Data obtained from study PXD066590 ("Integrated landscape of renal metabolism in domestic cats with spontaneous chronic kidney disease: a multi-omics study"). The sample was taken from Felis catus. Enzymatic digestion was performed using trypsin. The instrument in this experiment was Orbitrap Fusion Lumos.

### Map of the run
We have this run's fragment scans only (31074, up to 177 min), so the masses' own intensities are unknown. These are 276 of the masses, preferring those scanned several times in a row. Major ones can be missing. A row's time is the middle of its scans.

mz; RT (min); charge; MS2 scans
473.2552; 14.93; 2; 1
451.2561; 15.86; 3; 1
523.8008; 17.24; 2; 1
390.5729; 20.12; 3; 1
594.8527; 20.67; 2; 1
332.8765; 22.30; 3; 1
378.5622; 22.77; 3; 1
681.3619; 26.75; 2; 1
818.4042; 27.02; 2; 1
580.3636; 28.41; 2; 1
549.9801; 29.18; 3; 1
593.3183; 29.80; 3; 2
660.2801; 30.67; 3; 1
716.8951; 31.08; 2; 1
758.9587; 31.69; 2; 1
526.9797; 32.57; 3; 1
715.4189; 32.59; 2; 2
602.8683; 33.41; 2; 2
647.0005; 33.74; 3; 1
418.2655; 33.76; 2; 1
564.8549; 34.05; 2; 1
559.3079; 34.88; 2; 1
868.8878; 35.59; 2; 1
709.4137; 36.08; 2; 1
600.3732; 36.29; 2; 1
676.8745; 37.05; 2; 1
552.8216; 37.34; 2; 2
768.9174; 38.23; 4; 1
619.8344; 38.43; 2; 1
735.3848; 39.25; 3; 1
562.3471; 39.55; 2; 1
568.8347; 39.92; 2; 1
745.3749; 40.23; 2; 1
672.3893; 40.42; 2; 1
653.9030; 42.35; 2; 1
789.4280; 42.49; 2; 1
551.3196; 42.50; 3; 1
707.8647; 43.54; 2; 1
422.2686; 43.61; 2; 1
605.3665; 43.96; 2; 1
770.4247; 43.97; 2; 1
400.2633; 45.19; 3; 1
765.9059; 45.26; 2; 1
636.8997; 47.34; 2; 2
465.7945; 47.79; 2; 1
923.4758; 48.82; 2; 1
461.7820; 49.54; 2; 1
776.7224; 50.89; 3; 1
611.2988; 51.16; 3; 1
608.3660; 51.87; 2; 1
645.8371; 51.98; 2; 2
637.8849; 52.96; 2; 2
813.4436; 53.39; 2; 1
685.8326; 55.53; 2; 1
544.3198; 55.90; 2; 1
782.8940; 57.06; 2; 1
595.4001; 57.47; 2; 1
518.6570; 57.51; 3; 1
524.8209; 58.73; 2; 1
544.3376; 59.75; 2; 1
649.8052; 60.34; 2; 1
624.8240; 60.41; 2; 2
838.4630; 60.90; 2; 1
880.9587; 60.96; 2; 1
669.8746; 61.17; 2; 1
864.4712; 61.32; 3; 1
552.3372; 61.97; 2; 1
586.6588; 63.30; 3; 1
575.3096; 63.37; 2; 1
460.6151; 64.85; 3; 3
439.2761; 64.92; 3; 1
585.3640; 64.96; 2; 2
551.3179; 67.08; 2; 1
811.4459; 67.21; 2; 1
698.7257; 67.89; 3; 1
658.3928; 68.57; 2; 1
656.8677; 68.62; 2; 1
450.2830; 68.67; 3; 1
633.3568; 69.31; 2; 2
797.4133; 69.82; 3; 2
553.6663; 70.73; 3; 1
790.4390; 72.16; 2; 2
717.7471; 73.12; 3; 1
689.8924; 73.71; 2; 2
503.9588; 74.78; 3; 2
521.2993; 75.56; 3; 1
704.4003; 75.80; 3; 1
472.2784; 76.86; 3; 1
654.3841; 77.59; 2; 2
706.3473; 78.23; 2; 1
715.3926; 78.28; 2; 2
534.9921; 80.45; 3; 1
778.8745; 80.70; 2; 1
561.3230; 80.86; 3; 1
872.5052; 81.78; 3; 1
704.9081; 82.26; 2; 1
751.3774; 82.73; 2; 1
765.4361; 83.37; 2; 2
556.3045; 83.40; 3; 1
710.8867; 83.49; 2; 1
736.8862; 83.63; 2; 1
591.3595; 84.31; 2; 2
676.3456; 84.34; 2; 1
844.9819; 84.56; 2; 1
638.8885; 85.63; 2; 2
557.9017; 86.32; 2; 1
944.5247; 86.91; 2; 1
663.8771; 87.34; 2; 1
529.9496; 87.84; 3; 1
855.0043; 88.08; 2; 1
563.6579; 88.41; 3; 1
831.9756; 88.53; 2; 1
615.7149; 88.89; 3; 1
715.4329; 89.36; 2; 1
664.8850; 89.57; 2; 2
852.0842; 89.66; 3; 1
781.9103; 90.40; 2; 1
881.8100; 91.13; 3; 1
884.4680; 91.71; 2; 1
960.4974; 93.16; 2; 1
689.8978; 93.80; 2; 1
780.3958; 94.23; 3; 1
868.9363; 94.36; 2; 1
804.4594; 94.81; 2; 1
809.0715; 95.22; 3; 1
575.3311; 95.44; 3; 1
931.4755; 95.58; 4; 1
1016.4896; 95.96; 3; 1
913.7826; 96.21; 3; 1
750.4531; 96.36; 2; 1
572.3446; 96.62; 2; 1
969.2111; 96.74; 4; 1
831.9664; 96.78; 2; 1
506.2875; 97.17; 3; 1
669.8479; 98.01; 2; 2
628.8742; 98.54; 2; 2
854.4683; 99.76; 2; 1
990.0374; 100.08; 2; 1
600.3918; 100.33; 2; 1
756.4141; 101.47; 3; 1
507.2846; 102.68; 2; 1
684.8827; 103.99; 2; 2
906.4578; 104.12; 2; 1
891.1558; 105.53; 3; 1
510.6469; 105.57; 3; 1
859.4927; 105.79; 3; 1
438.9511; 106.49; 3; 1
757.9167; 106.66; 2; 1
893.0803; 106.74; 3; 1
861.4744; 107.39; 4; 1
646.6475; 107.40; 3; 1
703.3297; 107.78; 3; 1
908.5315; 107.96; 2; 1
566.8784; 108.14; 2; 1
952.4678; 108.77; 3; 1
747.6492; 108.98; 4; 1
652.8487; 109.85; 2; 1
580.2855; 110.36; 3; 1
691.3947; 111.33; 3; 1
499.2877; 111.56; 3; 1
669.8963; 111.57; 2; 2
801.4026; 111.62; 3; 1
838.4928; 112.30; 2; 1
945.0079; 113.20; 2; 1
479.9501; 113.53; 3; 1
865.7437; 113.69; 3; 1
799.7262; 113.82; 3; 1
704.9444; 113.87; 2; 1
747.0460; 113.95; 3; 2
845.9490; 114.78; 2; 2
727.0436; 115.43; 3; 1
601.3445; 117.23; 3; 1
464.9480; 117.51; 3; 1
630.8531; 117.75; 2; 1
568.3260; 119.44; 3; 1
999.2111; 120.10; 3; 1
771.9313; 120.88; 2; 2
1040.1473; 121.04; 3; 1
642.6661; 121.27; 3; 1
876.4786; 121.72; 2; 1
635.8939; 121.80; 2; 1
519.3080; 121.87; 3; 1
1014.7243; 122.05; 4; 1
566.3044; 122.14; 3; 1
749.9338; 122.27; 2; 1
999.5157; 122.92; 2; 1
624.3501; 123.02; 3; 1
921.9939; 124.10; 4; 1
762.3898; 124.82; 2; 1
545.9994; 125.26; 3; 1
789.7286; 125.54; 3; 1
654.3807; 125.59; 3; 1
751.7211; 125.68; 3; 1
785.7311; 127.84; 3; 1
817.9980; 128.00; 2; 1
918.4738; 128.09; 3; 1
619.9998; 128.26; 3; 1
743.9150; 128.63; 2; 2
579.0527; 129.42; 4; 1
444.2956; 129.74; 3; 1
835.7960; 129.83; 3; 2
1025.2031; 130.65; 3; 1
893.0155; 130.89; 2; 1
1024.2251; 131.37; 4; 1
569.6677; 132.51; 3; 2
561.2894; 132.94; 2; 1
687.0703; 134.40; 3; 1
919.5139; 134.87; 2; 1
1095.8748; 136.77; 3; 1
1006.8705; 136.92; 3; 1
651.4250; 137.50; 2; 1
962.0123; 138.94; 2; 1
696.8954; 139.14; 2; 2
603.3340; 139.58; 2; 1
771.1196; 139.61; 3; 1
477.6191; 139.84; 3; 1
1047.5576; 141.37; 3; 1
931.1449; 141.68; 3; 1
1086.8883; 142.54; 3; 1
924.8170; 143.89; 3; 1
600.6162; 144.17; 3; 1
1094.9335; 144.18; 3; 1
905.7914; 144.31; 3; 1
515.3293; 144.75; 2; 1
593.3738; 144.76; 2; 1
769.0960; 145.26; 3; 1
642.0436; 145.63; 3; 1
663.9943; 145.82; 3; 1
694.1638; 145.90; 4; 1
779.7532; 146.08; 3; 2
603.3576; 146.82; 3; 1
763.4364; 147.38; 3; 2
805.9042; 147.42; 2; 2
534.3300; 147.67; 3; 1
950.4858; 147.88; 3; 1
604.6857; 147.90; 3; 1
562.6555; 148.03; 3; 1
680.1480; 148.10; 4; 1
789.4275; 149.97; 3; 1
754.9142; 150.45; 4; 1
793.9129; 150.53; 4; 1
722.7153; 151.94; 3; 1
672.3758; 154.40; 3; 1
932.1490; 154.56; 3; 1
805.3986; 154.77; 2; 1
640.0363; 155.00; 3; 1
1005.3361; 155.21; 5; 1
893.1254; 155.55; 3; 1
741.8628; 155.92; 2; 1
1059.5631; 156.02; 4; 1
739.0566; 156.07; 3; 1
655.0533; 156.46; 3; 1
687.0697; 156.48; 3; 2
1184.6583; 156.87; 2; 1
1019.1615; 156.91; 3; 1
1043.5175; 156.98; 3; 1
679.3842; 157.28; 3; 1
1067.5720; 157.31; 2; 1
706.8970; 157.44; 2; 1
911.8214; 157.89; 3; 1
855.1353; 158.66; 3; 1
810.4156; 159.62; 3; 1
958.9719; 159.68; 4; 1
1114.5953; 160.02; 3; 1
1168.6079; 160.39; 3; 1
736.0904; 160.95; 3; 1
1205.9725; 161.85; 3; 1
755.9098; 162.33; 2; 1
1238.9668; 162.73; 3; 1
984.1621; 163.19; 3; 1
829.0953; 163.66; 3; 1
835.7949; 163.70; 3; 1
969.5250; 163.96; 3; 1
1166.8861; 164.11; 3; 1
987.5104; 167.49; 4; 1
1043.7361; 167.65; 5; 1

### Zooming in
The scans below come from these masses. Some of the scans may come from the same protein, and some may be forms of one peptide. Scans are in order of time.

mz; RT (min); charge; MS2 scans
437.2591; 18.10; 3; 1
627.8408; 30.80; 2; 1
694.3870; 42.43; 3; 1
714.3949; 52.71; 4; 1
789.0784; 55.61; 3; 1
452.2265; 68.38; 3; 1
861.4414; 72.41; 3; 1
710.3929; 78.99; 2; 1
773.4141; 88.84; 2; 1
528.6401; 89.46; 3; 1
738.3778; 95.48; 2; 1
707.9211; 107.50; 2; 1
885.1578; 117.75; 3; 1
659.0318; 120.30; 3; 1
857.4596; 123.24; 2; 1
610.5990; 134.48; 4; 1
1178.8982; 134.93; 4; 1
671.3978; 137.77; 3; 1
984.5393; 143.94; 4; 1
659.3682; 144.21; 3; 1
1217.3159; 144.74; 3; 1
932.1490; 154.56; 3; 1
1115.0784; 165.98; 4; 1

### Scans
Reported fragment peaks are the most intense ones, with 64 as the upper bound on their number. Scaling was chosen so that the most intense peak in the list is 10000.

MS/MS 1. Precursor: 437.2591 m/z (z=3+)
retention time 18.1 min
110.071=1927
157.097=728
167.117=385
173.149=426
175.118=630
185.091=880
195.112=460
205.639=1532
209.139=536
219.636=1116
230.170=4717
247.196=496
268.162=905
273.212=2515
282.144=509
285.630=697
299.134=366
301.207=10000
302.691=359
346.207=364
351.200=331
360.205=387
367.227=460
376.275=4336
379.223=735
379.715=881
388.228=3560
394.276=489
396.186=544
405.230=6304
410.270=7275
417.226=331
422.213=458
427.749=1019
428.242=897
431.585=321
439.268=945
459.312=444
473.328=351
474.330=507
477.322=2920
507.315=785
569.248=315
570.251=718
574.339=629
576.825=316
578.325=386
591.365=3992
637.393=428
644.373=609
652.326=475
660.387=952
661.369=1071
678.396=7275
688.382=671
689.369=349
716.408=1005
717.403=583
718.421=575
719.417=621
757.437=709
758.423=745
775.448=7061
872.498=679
Hits: {"[TMT6plex]-AHPPSNTK[TMT6plex]": 0.99}
Fragment ions: 110.071: H immonium; 157.097: internal PS-CO; 167.117: internal PP-CO; 185.091: internal PS; 195.112: internal PP; 219.636: b2++; 230.170: intact tag; 268.162: b3++; 273.212: a1; 282.144: internal PPS; 299.134: internal PSN; 301.207: b1; 351.200: b5-H2O++; 360.205: b5++; 376.275: y1; 379.223: y5-H2O++; 379.715: y5-NH3++; 388.228: y5++; 396.186: internal PPSN; 410.270: a2; 417.226: b6++; 427.749: y6-H2O++; 428.242: y6-NH3++; 431.585: p-NH3+++; 459.312: y2-H2O; 477.322: y2; 574.339: y3-NH3; 591.365: y3; 660.387: y4-H2O; 661.369: y4-NH3; 678.396: y4; 757.437: y5-H2O; 758.423: y5-NH3; 775.448: y5; 872.498: y6

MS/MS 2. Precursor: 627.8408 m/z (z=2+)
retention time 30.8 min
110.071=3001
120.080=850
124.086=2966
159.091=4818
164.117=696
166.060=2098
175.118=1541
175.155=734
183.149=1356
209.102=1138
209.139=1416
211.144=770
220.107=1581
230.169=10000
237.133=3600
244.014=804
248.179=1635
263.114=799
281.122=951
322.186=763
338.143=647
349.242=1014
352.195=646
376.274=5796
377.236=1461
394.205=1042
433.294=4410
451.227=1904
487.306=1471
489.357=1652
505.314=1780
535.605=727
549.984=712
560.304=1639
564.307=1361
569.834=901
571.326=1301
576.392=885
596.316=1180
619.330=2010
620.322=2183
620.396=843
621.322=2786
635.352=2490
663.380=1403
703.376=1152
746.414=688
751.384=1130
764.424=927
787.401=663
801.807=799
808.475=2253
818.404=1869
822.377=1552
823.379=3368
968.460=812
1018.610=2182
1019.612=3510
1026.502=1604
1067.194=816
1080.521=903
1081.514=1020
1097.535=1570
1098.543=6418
Hits: {"[TMT6plex]-FQDSDGK[TMT6plex]": 0.90}
Fragment ions: 120.080: F immonium; 230.169: intact tag; 349.242: a1; 376.274: y1; 377.236: b1; 433.294: y2; 620.322: b3; 635.352: y4; 822.377: b5

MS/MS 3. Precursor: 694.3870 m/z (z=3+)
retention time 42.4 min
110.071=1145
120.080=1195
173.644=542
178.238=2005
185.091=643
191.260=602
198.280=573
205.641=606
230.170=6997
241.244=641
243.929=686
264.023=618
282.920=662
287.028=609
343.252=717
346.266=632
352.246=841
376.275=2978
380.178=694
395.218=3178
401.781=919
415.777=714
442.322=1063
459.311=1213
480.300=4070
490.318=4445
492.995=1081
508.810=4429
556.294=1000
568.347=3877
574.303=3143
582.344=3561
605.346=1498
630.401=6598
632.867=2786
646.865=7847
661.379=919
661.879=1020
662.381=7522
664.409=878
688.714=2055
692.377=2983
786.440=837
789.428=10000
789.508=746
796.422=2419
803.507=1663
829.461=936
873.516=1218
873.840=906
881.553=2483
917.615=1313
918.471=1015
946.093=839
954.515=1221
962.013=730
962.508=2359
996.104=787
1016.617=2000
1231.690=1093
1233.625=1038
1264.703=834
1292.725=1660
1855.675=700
Hits: {"[TMT6plex]-K[TMT6plex]GSVEGFEPSDNK[TMT6plex]": 0.99}
Fragment ions: 120.080: F immonium; 185.091: internal PS; 230.170: intact tag; 376.275: y1; 395.218: y5++; 415.777: b4++; 480.300: b5++; 490.318: y2; 508.810: b6++; 582.344: b7++; 605.346: y3; 646.865: b8++; 688.714: p-NH3+++; 692.377: y4; 789.428: y5; 796.422: b11++; 918.471: y6; 1016.617: b6; 1292.725: b8

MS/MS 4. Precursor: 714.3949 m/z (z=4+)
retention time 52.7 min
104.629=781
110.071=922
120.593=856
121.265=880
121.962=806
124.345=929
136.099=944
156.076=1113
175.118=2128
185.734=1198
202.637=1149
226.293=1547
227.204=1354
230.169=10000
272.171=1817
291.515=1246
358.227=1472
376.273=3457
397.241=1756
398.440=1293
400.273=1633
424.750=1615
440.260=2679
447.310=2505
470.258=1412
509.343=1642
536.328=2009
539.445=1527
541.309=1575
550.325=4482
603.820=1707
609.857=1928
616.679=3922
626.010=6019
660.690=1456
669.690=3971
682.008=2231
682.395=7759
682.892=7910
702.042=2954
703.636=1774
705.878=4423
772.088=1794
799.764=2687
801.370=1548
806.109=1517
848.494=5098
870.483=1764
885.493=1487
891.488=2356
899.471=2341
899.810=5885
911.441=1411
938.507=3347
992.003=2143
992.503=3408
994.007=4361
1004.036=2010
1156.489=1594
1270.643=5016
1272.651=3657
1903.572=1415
Hits: {"[TMT6plex]-ETGK[TMT6plex]EEAGK[TMT6plex]EEMPPLTPPAR": 0.70, "none of these": 0.30}
Fragment ions: 175.118: y1; 230.169: intact tag; 424.750: y8++; 440.260: y4; 541.309: y5; 626.010: b11+++; 669.690: b12+++; 702.042: b13+++; 772.088: b15+++; 848.494: y8; 938.507: b11++; 1004.036: b12++

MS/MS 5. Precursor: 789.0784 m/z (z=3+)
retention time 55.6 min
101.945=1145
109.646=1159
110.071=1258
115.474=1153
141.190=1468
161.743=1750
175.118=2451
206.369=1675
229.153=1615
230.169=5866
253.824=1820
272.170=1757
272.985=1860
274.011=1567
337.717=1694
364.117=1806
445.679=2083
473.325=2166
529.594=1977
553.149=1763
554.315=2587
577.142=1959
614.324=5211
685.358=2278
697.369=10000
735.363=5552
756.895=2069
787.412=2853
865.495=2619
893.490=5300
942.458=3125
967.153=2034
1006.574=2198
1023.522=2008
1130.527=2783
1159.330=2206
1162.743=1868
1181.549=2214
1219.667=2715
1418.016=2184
Hits: {"[TMT6plex]-GPPSEPVLTQTSEQAPSSAPR": 0.90}
Fragment ions: 175.118: y1; 230.169: intact tag; 272.170: y2; 614.324: y6; 685.358: y7; 697.369: b5; 865.495: a7; 893.490: b7; 942.458: y9; 1006.574: b8; 1130.527: y11

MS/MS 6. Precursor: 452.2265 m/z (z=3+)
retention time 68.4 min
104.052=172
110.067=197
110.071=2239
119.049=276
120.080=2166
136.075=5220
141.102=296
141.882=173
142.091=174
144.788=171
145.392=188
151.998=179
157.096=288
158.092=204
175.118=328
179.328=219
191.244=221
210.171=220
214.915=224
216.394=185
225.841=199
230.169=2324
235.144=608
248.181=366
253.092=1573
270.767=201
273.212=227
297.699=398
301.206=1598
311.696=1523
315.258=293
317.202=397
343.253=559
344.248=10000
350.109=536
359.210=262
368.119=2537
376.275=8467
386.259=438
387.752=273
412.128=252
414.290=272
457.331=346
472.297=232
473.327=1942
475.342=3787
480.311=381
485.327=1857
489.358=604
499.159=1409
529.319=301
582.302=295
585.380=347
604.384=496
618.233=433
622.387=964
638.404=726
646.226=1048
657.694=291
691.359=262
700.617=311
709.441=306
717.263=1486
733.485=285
Hits: {"DHDMFAYVK[TMT6plex]": 0.99}
Fragment ions: 104.052: M immonium; 110.071: H immonium; 120.080: F immonium; 136.075: Y immonium; 230.169: intact tag; 253.092: b2; 350.109: b3-H2O; 368.119: b3; 376.275: y1; 457.331: y2-H2O; 475.342: y2; 499.159: b4; 618.233: a5; 638.404: y3; 646.226: b5; 709.441: y4; 717.263: b6

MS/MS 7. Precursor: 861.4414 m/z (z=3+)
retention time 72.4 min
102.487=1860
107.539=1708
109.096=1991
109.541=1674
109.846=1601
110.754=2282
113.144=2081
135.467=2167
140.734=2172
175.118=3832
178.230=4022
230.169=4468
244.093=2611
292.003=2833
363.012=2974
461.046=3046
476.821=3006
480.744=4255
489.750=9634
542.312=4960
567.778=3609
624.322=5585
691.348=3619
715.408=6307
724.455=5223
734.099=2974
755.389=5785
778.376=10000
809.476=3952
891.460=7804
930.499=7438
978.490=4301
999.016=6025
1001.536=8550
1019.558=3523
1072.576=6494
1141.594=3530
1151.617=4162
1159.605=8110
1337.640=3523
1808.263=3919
Hits: {"[TMT6plex]-AESSSSISSSASLSAANTPTVGVSR": 0.90}
Fragment ions: 175.118: y1; 230.169: intact tag; 691.348: b5; 715.408: y7; 778.376: b6; 891.460: b7; 930.499: y9; 978.490: b8; 1001.536: y10; 1072.576: y11; 1141.594: y12-H2O; 1159.605: y12

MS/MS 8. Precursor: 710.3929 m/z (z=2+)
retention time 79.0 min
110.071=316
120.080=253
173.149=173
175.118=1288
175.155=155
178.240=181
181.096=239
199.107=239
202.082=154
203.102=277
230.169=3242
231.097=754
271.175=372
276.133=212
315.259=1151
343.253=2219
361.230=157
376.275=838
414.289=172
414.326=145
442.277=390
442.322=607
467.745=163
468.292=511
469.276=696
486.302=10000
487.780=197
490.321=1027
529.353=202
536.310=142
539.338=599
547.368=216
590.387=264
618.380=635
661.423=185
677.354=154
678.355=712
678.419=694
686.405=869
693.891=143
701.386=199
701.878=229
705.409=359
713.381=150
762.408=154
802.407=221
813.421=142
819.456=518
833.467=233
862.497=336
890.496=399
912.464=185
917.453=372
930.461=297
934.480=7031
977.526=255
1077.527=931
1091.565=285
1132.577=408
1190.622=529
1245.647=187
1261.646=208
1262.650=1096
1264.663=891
Hits: {"[TMT6plex]-LFQSNDPTLR": 0.99}
Fragment ions: 120.080: F immonium; 175.118: y1; 181.096: internal PT-H2O; 199.107: internal PT; 202.082: internal SN; 230.169: intact tag; 271.175: y2-NH3; 276.133: internal FQ; 315.259: a1; 343.253: b1; 468.292: y4-H2O; 469.276: y4-NH3; 486.302: y4; 490.321: b2; 590.387: a3; 618.380: b3; 701.386: p-H2O++; 701.878: p-NH3++; 705.409: b4; 802.407: y7; 819.456: b5; 917.453: b6-NH3; 930.461: y8; 934.480: b6; 1077.527: y9; 1132.577: b8

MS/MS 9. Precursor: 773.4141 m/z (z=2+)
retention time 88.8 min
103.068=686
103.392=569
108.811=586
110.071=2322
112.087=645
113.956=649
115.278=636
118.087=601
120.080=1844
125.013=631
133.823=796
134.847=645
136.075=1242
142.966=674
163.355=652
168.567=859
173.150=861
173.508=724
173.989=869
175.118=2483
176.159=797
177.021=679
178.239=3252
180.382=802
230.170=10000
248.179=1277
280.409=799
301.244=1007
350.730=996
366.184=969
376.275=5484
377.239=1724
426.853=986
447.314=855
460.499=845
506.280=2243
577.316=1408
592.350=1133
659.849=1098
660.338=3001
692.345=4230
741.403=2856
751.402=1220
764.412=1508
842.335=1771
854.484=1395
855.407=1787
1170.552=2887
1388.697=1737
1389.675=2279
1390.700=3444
Hits: {"[TMT6plex]-FEADYVTDK[TMT6plex]": 0.99}
Fragment ions: 120.080: F immonium; 136.075: Y immonium; 230.170: intact tag; 376.275: y1; 377.239: b1; 506.280: b2; 577.316: b3; 592.350: y3; 692.345: b4; 764.412: p-H2O++; 854.484: y5; 855.407: b5; 1170.552: b8

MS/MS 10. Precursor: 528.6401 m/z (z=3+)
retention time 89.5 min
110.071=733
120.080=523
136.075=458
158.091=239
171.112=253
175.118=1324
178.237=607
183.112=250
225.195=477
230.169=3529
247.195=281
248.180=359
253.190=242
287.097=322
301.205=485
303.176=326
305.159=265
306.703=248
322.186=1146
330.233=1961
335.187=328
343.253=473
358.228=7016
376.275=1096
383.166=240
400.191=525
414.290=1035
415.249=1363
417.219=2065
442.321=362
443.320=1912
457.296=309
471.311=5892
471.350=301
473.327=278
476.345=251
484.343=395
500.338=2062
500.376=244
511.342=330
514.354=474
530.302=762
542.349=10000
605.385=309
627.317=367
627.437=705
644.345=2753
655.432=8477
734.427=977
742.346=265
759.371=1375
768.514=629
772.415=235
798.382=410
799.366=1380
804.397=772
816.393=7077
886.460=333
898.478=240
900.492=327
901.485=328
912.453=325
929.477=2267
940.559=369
Hits: {"[TMT6plex]-QLAIIGDNINQR": 0.99}
Fragment ions: 158.091: y1-NH3; 171.112: internal IG; 175.118: y1; 230.169: intact tag; 287.097: internal GDN; 303.176: y2; 330.233: a1; 358.228: b1; 400.191: y3-NH3; 417.219: y3; 443.320: a2; 471.311: b2; 514.354: a3; 530.302: y4; 542.349: b3; 627.317: y5-NH3; 627.437: a4; 644.345: y5; 655.432: b4; 742.346: y6-NH3; 759.371: y6; 768.514: b5; 798.382: y7-H2O; 799.366: y7-NH3; 816.393: y7; 912.453: y8-NH3; 929.477: y8; 940.559: b7

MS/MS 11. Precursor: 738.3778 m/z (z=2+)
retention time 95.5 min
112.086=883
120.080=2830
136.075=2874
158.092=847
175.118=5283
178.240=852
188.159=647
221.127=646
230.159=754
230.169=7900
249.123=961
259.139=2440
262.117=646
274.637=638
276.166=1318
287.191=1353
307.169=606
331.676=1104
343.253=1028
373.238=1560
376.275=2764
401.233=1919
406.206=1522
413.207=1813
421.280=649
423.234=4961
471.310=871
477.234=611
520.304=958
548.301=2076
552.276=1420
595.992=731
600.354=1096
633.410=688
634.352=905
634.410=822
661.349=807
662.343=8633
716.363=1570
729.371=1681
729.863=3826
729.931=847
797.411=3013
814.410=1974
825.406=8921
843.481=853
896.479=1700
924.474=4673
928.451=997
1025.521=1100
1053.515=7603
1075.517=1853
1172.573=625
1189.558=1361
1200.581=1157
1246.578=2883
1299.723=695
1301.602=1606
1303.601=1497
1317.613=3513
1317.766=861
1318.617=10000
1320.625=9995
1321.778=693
Hits: {"[TMT6plex]-GNFNYVEFTR": 0.99}
Fragment ions: 112.086: R-NH3 immonium; 120.080: F immonium; 136.075: Y immonium; 158.092: y1-NH3; 175.118: y1; 221.127: internal FT-CO; 230.169: intact tag; 249.123: internal FT; 259.139: y2-NH3; 262.117: internal NF; 276.166: y2; 287.191: b1; 373.238: a2; 401.233: b2; 406.206: y3-NH3; 423.234: y3; 477.234: internal VEFT; 520.304: a3; 548.301: b3; 552.276: y4; 634.352: a4; 662.343: b4; 729.371: p-H2O++; 729.863: p-NH3++; 797.411: a5; 814.410: y6; 825.406: b5; 896.479: a6; 924.474: b6; 928.451: y7; 1025.521: a7; 1053.515: b7; 1075.517: y8; 1189.558: y9; 1200.581: b8

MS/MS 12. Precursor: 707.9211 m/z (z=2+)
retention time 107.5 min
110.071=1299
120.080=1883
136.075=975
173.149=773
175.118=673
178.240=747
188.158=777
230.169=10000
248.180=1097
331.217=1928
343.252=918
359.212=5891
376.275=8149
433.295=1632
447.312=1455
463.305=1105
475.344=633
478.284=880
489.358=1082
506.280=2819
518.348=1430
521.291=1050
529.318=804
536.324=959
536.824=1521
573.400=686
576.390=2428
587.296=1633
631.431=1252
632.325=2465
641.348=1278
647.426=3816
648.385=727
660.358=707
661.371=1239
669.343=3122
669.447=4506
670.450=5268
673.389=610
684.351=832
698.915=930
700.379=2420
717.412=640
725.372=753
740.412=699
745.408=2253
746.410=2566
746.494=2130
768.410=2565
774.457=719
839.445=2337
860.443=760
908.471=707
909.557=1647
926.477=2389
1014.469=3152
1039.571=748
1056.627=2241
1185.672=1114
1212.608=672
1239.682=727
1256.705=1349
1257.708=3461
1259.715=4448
Hits: {"[TMT6plex]-EFYVASIK[TMT6plex]": 0.99}
Fragment ions: 120.080: F immonium; 136.075: Y immonium; 230.169: intact tag; 331.217: a1; 359.212: b1; 376.275: y1; 478.284: a2; 489.358: y2; 506.280: b2; 576.390: y3; 641.348: a3; 647.426: y4; 669.343: b3; 698.915: p-H2O++; 740.412: a4; 746.494: y5; 768.410: b4; 839.445: b5; 908.471: b6-H2O; 909.557: y6; 926.477: b6; 1039.571: b7; 1056.627: y7

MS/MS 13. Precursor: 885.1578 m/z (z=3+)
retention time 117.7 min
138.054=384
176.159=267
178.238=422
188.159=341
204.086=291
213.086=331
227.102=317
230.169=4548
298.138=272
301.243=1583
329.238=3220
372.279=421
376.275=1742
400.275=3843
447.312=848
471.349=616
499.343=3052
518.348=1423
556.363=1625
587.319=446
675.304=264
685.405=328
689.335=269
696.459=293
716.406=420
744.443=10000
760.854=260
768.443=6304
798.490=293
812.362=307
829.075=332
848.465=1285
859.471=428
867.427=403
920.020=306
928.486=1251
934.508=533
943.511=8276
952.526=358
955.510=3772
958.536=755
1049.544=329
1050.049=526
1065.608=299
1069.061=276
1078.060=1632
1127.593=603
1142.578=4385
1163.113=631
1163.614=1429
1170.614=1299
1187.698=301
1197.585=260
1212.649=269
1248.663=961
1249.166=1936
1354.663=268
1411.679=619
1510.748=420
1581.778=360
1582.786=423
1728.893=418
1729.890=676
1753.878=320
Hits: {"[TMT6plex]-VAVGPDPSLVYRPDVDPEAAK[TMT6plex]": 0.99}
Fragment ions: 213.086: internal PD; 227.102: internal PE; 230.169: intact tag; 298.138: internal PEA; 301.243: a1; 329.238: b1; 372.279: a2; 376.275: y1; 400.275: b2; 447.312: y2; 471.349: a3; 499.343: b3; 518.348: y3; 556.363: b4; 716.406: internal PSLVYR; 744.443: y5; 768.443: b6; 848.465: b14++; 859.471: y6; 934.508: b8-H2O; 943.511: y15++; 952.526: b8; 955.510: b16++; 958.536: y7; 1049.544: y17++; 1050.049: y17++ iso1; 1065.608: b9; 1069.061: y18-H2O++; 1078.060: y18++; 1127.593: y19++; 1163.113: y20++; 1163.614: y20++ iso1; 1170.614: y9

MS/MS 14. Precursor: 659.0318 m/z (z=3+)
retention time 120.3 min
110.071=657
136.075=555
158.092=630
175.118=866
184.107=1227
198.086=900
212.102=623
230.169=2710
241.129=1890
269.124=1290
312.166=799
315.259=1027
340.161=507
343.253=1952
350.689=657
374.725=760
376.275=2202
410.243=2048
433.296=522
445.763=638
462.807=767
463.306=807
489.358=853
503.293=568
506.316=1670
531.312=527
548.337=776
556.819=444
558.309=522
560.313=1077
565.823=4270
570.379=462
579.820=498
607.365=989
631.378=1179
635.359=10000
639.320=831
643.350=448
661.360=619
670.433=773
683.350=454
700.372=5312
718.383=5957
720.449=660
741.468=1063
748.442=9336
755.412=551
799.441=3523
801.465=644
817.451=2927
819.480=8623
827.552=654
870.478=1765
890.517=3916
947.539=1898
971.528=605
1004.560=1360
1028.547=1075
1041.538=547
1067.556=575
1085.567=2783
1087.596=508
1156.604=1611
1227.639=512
Hits: unknown

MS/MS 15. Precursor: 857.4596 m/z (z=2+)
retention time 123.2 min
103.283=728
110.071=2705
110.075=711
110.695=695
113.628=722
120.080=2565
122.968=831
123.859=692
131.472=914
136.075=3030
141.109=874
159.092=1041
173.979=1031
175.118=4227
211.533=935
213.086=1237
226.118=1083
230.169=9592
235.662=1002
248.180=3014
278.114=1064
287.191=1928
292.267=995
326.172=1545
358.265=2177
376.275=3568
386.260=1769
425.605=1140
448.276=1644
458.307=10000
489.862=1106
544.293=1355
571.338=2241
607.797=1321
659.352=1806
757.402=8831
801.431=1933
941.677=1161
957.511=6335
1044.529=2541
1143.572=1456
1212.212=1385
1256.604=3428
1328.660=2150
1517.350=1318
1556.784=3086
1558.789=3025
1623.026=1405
Hits: {"[TMT6plex]-GVGQADWTPDLGLR": 0.99}
Fragment ions: 159.092: W immonium; 175.118: y1; 213.086: internal PD; 230.169: intact tag; 287.191: b1; 326.172: internal PDL; 358.265: a2; 386.260: b2; 458.307: y4; 571.338: b4; 757.402: b6; 957.511: y8; 1044.529: b8; 1143.572: y10; 1256.604: b10; 1328.660: y12

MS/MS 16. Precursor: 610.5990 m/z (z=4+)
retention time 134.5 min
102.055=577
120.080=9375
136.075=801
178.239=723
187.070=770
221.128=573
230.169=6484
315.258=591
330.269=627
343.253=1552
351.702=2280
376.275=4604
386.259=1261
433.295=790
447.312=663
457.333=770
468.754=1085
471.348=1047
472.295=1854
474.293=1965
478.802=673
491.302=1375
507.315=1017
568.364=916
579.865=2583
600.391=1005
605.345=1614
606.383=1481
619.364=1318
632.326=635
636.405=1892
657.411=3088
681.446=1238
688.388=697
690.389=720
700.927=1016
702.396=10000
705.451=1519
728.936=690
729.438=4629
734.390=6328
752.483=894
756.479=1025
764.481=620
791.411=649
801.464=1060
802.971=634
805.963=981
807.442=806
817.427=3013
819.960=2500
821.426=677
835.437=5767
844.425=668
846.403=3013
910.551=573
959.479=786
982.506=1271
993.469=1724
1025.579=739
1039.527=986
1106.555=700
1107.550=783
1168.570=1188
Hits: {"[TMT6plex]-IEFDTFGELK[TMT6plex]VPNDK[TMT6plex]": 0.99}
Fragment ions: 102.055: E immonium; 120.080: F immonium; 187.070: internal GE; 230.169: intact tag; 315.258: a1; 343.253: b1; 351.702: y4++; 376.275: y1; 457.333: internal K[TMT6plex]V; 471.348: internal LK[TMT6plex]; 472.295: b2; 491.302: y2; 579.865: y6++; 600.391: internal ELK[TMT6plex]; 605.345: y3; 619.364: b3; 636.405: y7++; 657.411: internal GELK[TMT6plex]; 700.927: y8++; 702.396: y4; 729.438: y9++; 734.390: b4; 801.464: y5; 802.971: y10++; 807.442: a5; 817.427: b5-H2O; 819.960: b10++; 835.437: b5; 982.506: b6; 1039.527: b7; 1168.570: b8

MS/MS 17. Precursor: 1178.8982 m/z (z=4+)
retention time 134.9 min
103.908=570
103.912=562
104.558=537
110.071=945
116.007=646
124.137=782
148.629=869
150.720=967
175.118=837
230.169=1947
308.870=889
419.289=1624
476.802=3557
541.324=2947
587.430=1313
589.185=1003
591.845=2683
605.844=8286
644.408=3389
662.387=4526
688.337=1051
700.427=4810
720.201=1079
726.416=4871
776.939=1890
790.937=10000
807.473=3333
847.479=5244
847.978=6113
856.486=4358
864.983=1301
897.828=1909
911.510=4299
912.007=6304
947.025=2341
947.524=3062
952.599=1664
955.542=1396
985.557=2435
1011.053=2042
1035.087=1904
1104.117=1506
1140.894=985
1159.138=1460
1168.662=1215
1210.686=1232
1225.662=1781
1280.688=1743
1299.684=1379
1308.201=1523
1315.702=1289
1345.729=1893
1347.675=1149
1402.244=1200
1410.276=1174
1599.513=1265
Hits: unassigned

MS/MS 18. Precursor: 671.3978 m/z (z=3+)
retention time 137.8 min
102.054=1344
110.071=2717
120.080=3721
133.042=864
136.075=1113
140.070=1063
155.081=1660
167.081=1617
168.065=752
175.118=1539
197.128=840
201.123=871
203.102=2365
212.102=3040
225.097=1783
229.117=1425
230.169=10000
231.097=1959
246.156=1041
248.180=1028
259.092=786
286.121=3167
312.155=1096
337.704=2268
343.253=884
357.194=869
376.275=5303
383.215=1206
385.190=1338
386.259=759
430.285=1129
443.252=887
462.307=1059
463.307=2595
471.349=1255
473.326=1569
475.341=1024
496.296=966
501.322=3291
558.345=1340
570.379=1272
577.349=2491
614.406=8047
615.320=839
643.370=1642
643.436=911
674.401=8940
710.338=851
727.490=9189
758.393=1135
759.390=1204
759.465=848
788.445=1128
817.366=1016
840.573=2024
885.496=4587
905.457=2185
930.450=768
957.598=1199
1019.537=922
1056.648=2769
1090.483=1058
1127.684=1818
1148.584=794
Hits: {"[TMT6plex]-SIALLLTDAPNPNSK[TMT6plex]": 0.99}
Fragment ions: 212.102: internal PN; 230.169: intact tag; 337.704: y4++; 376.275: y1; 430.285: b2; 443.252: y6++; 463.307: y2; 473.326: a3; 501.322: b3; 577.349: y3; 614.406: b4; 674.401: y4; 727.490: b5; 788.445: y5; 840.573: b6; 885.496: y6; 1056.648: b8; 1127.684: b9

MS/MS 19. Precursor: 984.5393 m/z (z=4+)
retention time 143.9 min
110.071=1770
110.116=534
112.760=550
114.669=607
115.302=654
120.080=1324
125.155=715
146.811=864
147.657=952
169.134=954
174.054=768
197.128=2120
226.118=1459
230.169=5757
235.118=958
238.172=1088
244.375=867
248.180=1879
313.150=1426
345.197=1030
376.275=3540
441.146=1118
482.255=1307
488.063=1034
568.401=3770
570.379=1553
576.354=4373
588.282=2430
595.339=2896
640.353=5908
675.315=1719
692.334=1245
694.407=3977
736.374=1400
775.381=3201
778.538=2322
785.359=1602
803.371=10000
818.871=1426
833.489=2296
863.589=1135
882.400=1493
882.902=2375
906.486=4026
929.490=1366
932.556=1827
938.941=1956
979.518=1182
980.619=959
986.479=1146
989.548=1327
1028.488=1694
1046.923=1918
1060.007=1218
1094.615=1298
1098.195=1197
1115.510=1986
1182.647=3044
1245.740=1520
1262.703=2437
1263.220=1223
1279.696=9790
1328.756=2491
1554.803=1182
Hits: {"[TMT6plex]-GDGESQPQSPVVPLK[TMT6plex]PLPTPGDPPGVALLQAEER with an M+1 precursor": 0.90}
Fragment ions: 230.169: intact tag; 313.150: internal SQP; 568.401: internal PLK[TMT6plex]; 588.282: b4; 640.353: y12++; 675.315: b5; 775.381: a6; 778.538: internal PLK[TMT6plex]PL; 785.359: b6-H2O; 803.371: b6; 863.589: internal PVVPLK[TMT6plex]; 882.400: b7-H2O; 929.490: y8; 989.548: b15++; 1028.488: b8; 1094.615: b17++; 1115.510: b9; 1182.647: y11; 1262.703: y22++; 1279.696: y12

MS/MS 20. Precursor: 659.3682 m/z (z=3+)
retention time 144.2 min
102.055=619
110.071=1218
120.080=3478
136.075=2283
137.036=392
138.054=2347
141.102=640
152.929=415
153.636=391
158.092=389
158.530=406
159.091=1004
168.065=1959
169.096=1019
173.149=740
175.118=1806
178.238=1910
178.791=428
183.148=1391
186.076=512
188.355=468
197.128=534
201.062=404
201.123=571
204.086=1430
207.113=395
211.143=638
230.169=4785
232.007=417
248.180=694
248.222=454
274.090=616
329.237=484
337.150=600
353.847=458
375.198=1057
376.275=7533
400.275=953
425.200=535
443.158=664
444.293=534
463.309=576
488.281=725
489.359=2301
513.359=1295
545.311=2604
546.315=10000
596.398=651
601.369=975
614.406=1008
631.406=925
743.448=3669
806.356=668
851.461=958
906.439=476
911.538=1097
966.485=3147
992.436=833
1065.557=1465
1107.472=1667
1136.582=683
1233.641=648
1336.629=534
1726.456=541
Hits: {"[TMT6plex]-GLLTEPAVN[Deamidated]SYLLAER": 0.99}
Fragment ions: 102.055: E immonium; 136.075: Y immonium; 158.092: y1-NH3; 175.118: y1; 230.169: intact tag; 375.198: y3; 400.275: b2; 488.281: y4; 513.359: b3; 596.398: b4-H2O; 601.369: y5; 614.406: b4; 743.448: b5; 851.461: y7; 911.538: b7; 966.485: y8; 1065.557: y9; 1136.582: y10; 1233.641: y11

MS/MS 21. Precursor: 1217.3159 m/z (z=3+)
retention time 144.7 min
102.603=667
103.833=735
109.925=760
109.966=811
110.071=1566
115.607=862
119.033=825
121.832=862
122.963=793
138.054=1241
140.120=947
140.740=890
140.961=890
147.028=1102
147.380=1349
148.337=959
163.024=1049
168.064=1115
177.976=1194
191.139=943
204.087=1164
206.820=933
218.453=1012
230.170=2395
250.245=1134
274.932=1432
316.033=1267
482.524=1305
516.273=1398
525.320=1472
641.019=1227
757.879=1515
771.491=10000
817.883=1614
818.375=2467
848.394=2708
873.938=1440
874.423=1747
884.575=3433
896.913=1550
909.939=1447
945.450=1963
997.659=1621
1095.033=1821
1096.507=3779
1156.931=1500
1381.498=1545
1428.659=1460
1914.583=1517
Hits: none found

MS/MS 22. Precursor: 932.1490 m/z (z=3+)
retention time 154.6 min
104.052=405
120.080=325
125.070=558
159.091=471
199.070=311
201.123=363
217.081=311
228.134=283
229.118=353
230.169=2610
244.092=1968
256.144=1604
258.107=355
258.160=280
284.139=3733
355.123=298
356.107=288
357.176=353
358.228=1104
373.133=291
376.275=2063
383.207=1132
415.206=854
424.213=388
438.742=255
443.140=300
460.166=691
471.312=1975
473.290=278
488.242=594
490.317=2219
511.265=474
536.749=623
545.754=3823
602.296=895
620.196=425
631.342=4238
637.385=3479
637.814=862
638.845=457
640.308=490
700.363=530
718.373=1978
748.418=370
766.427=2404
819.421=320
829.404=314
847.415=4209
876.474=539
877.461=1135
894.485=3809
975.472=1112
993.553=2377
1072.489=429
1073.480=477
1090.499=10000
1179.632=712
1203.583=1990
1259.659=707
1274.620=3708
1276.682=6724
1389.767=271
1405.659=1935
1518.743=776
Hits: {"[TMT6plex]-QLC[Carbamidomethyl]SEQDLAMLPWVQEFNK[TMT6plex]": 0.99}
Fragment ions: 104.052: M immonium; 120.080: F immonium; 159.091: W immonium; 199.070: internal SE-H2O; 201.123: internal DL-CO; 217.081: internal SE; 228.134: internal VQ; 229.118: internal DL; 230.169: intact tag; 244.092: internal QD; 256.144: internal PW-CO; 258.107: internal EQ; 284.139: internal PW; 355.123: internal EQD-H2O; 357.176: internal QDL; 358.228: b1; 373.133: internal EQD; 376.275: y1; 383.207: internal PWV; 438.742: y5-H2O++; 460.166: internal SEQD; 471.312: b2; 473.290: y2-NH3; 490.317: y2; 511.265: internal PWVQ; 631.342: b3; 637.385: y3; 638.845: y8++; 640.308: internal PWVQE; 700.363: b4-H2O; 718.373: b4; 748.418: y4-H2O; 766.427: y4; 819.421: a5; 829.404: b5-H2O; 847.415: b5; 876.474: y5-H2O; 877.461: y5-NH3; 894.485: y5; 975.472: b6; 993.553: y6; 1072.489: b7-H2O; 1073.480: b7-NH3; 1090.499: b7; 1179.632: y7; 1203.583: b8; 1259.659: y8-NH3; 1274.620: b9; 1276.682: y8; 1389.767: y9; 1405.659: b10; 1518.743: b11

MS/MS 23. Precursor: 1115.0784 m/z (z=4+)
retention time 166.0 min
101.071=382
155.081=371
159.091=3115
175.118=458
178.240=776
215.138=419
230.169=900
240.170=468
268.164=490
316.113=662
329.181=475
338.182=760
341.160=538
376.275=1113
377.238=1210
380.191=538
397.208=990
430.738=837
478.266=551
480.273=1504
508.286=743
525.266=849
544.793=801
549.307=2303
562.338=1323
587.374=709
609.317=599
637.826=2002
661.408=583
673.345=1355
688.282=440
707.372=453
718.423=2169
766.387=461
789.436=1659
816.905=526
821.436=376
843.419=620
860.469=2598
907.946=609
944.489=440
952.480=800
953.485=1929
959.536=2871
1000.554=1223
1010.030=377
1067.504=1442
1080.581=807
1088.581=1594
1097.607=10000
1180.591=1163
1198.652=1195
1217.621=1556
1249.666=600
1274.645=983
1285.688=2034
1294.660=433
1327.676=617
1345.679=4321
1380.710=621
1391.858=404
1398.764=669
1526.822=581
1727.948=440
Hits: {"[TMT6plex]-FPLSDAVEEGAWTAEVVGQQDSALSLQLSTPPNAPIGLYR with an M+1 precursor": 0.90}
Fragment ions: 101.071: Q immonium; 159.091: W immonium; 175.118: y1; 230.169: intact tag; 268.164: internal PIG; 316.113: internal EEG; 329.181: internal SLQ; 338.182: y2; 377.238: b1; 380.191: internal PPNA; 508.286: y4; 549.307: y10++; 587.374: b3; 718.423: y6; 789.436: b5; 860.469: b6; 959.536: b7; 1000.554: y9; 1080.581: y10-NH3; 1088.581: b8; 1097.607: y10; 1198.652: y11; 1217.621: b9; 1274.645: b10; 1285.688: y12; 1327.676: b11-H2O; 1345.679: b11; 1398.764: y13; 1526.822: y14

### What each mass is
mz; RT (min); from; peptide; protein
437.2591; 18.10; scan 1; [TMT6plex]-AHPPSNTK[TMT6plex]; Ig-like domain-containing protein (A0ABI7Y1J8)
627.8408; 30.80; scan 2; [TMT6plex]-FQDSDGK[TMT6plex]; PGD
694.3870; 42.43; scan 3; [TMT6plex]-K[TMT6plex]GSVEGFEPSDNK[TMT6plex]; SRP14
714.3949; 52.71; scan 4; [TMT6plex]-ETGK[TMT6plex]EEAGK[TMT6plex]EEMPPLTPPAR (uncertain); TNKS1BP1, if the peptide is right
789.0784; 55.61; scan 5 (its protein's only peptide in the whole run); [TMT6plex]-GPPSEPVLTQTSEQAPSSAPR; PTPRD (rests on one peptide)
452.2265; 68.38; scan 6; DHDMFAYVK[TMT6plex]; NADH dehydrogenase [ubiquinone] 1 subunit C2 (A0ABI8AGC1)
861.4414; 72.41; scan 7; [TMT6plex]-AESSSSISSSASLSAANTPTVGVSR; FCHO2
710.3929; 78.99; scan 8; [TMT6plex]-LFQSNDPTLR; COPG1
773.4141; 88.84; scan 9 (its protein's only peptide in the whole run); [TMT6plex]-FEADYVTDK[TMT6plex]; MOSPD2 (rests on one peptide)
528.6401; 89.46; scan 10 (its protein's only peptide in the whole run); [TMT6plex]-QLAIIGDNINQR; BAK1 (rests on one peptide)
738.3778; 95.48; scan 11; [TMT6plex]-GNFNYVEFTR; MYL9
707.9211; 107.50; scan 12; [TMT6plex]-EFYVASIK[TMT6plex]; SYNPO2
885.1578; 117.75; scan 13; [TMT6plex]-VAVGPDPSLVYRPDVDPEAAK[TMT6plex]; MIOX
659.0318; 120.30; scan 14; unknown; -
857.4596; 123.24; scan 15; [TMT6plex]-GVGQADWTPDLGLR; TNKS1BP1
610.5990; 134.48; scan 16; [TMT6plex]-IEFDTFGELK[TMT6plex]VPNDK[TMT6plex]; Fumarate hydratase, mitochondrial (A0ABI7WHS5)
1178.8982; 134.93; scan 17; unknown; -
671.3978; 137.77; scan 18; [TMT6plex]-SIALLLTDAPNPNSK[TMT6plex]; SYNPO2
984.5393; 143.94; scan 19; [TMT6plex]-GDGESQPQSPVVPLK[TMT6plex]PLPTPGDPPGVALLQAEER with an M+1 precursor; TNKS1BP1
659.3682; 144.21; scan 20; [TMT6plex]-GLLTEPAVN[Deamidated]SYLLAER; TGM2
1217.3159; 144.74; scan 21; unknown; -
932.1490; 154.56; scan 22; [TMT6plex]-QLC[Carbamidomethyl]SEQDLAMLPWVQEFNK[TMT6plex]; MIOX
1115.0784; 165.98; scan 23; [TMT6plex]-FPLSDAVEEGAWTAEVVGQQDSALSLQLSTPPNAPIGLYR with an M+1 precursor; TGM2

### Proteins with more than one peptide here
- Scans 12 and 18: 2 peptides of PDZ domain-containing protein (SYNPO2, A0ABI7XM53). These scans cover residues 130-137 and 378-392 of its 1210 residues.
- Scans 13 and 22: 2 peptides of Inositol oxygenase (MIOX, A0ABI7ZJD1). These scans cover residues 3-23 and 233-251 of its 285 residues.
- Scans 15 and 19: 2 peptides of Tankyrase 1-binding protein C-terminal domain-containing protein (TNKS1BP1, A0ABI7YJ91). These scans cover residues 572-605 and 1274-1287 of its 1719 residues. Scan 4 may belong here too.
- Scans 20 and 23: 2 peptides of Protein-glutamine gamma-glutamyltransferase 2 (TGM2, A0ABI7XZM1). These scans cover residues 180-219 and 668-683 of its 790 residues.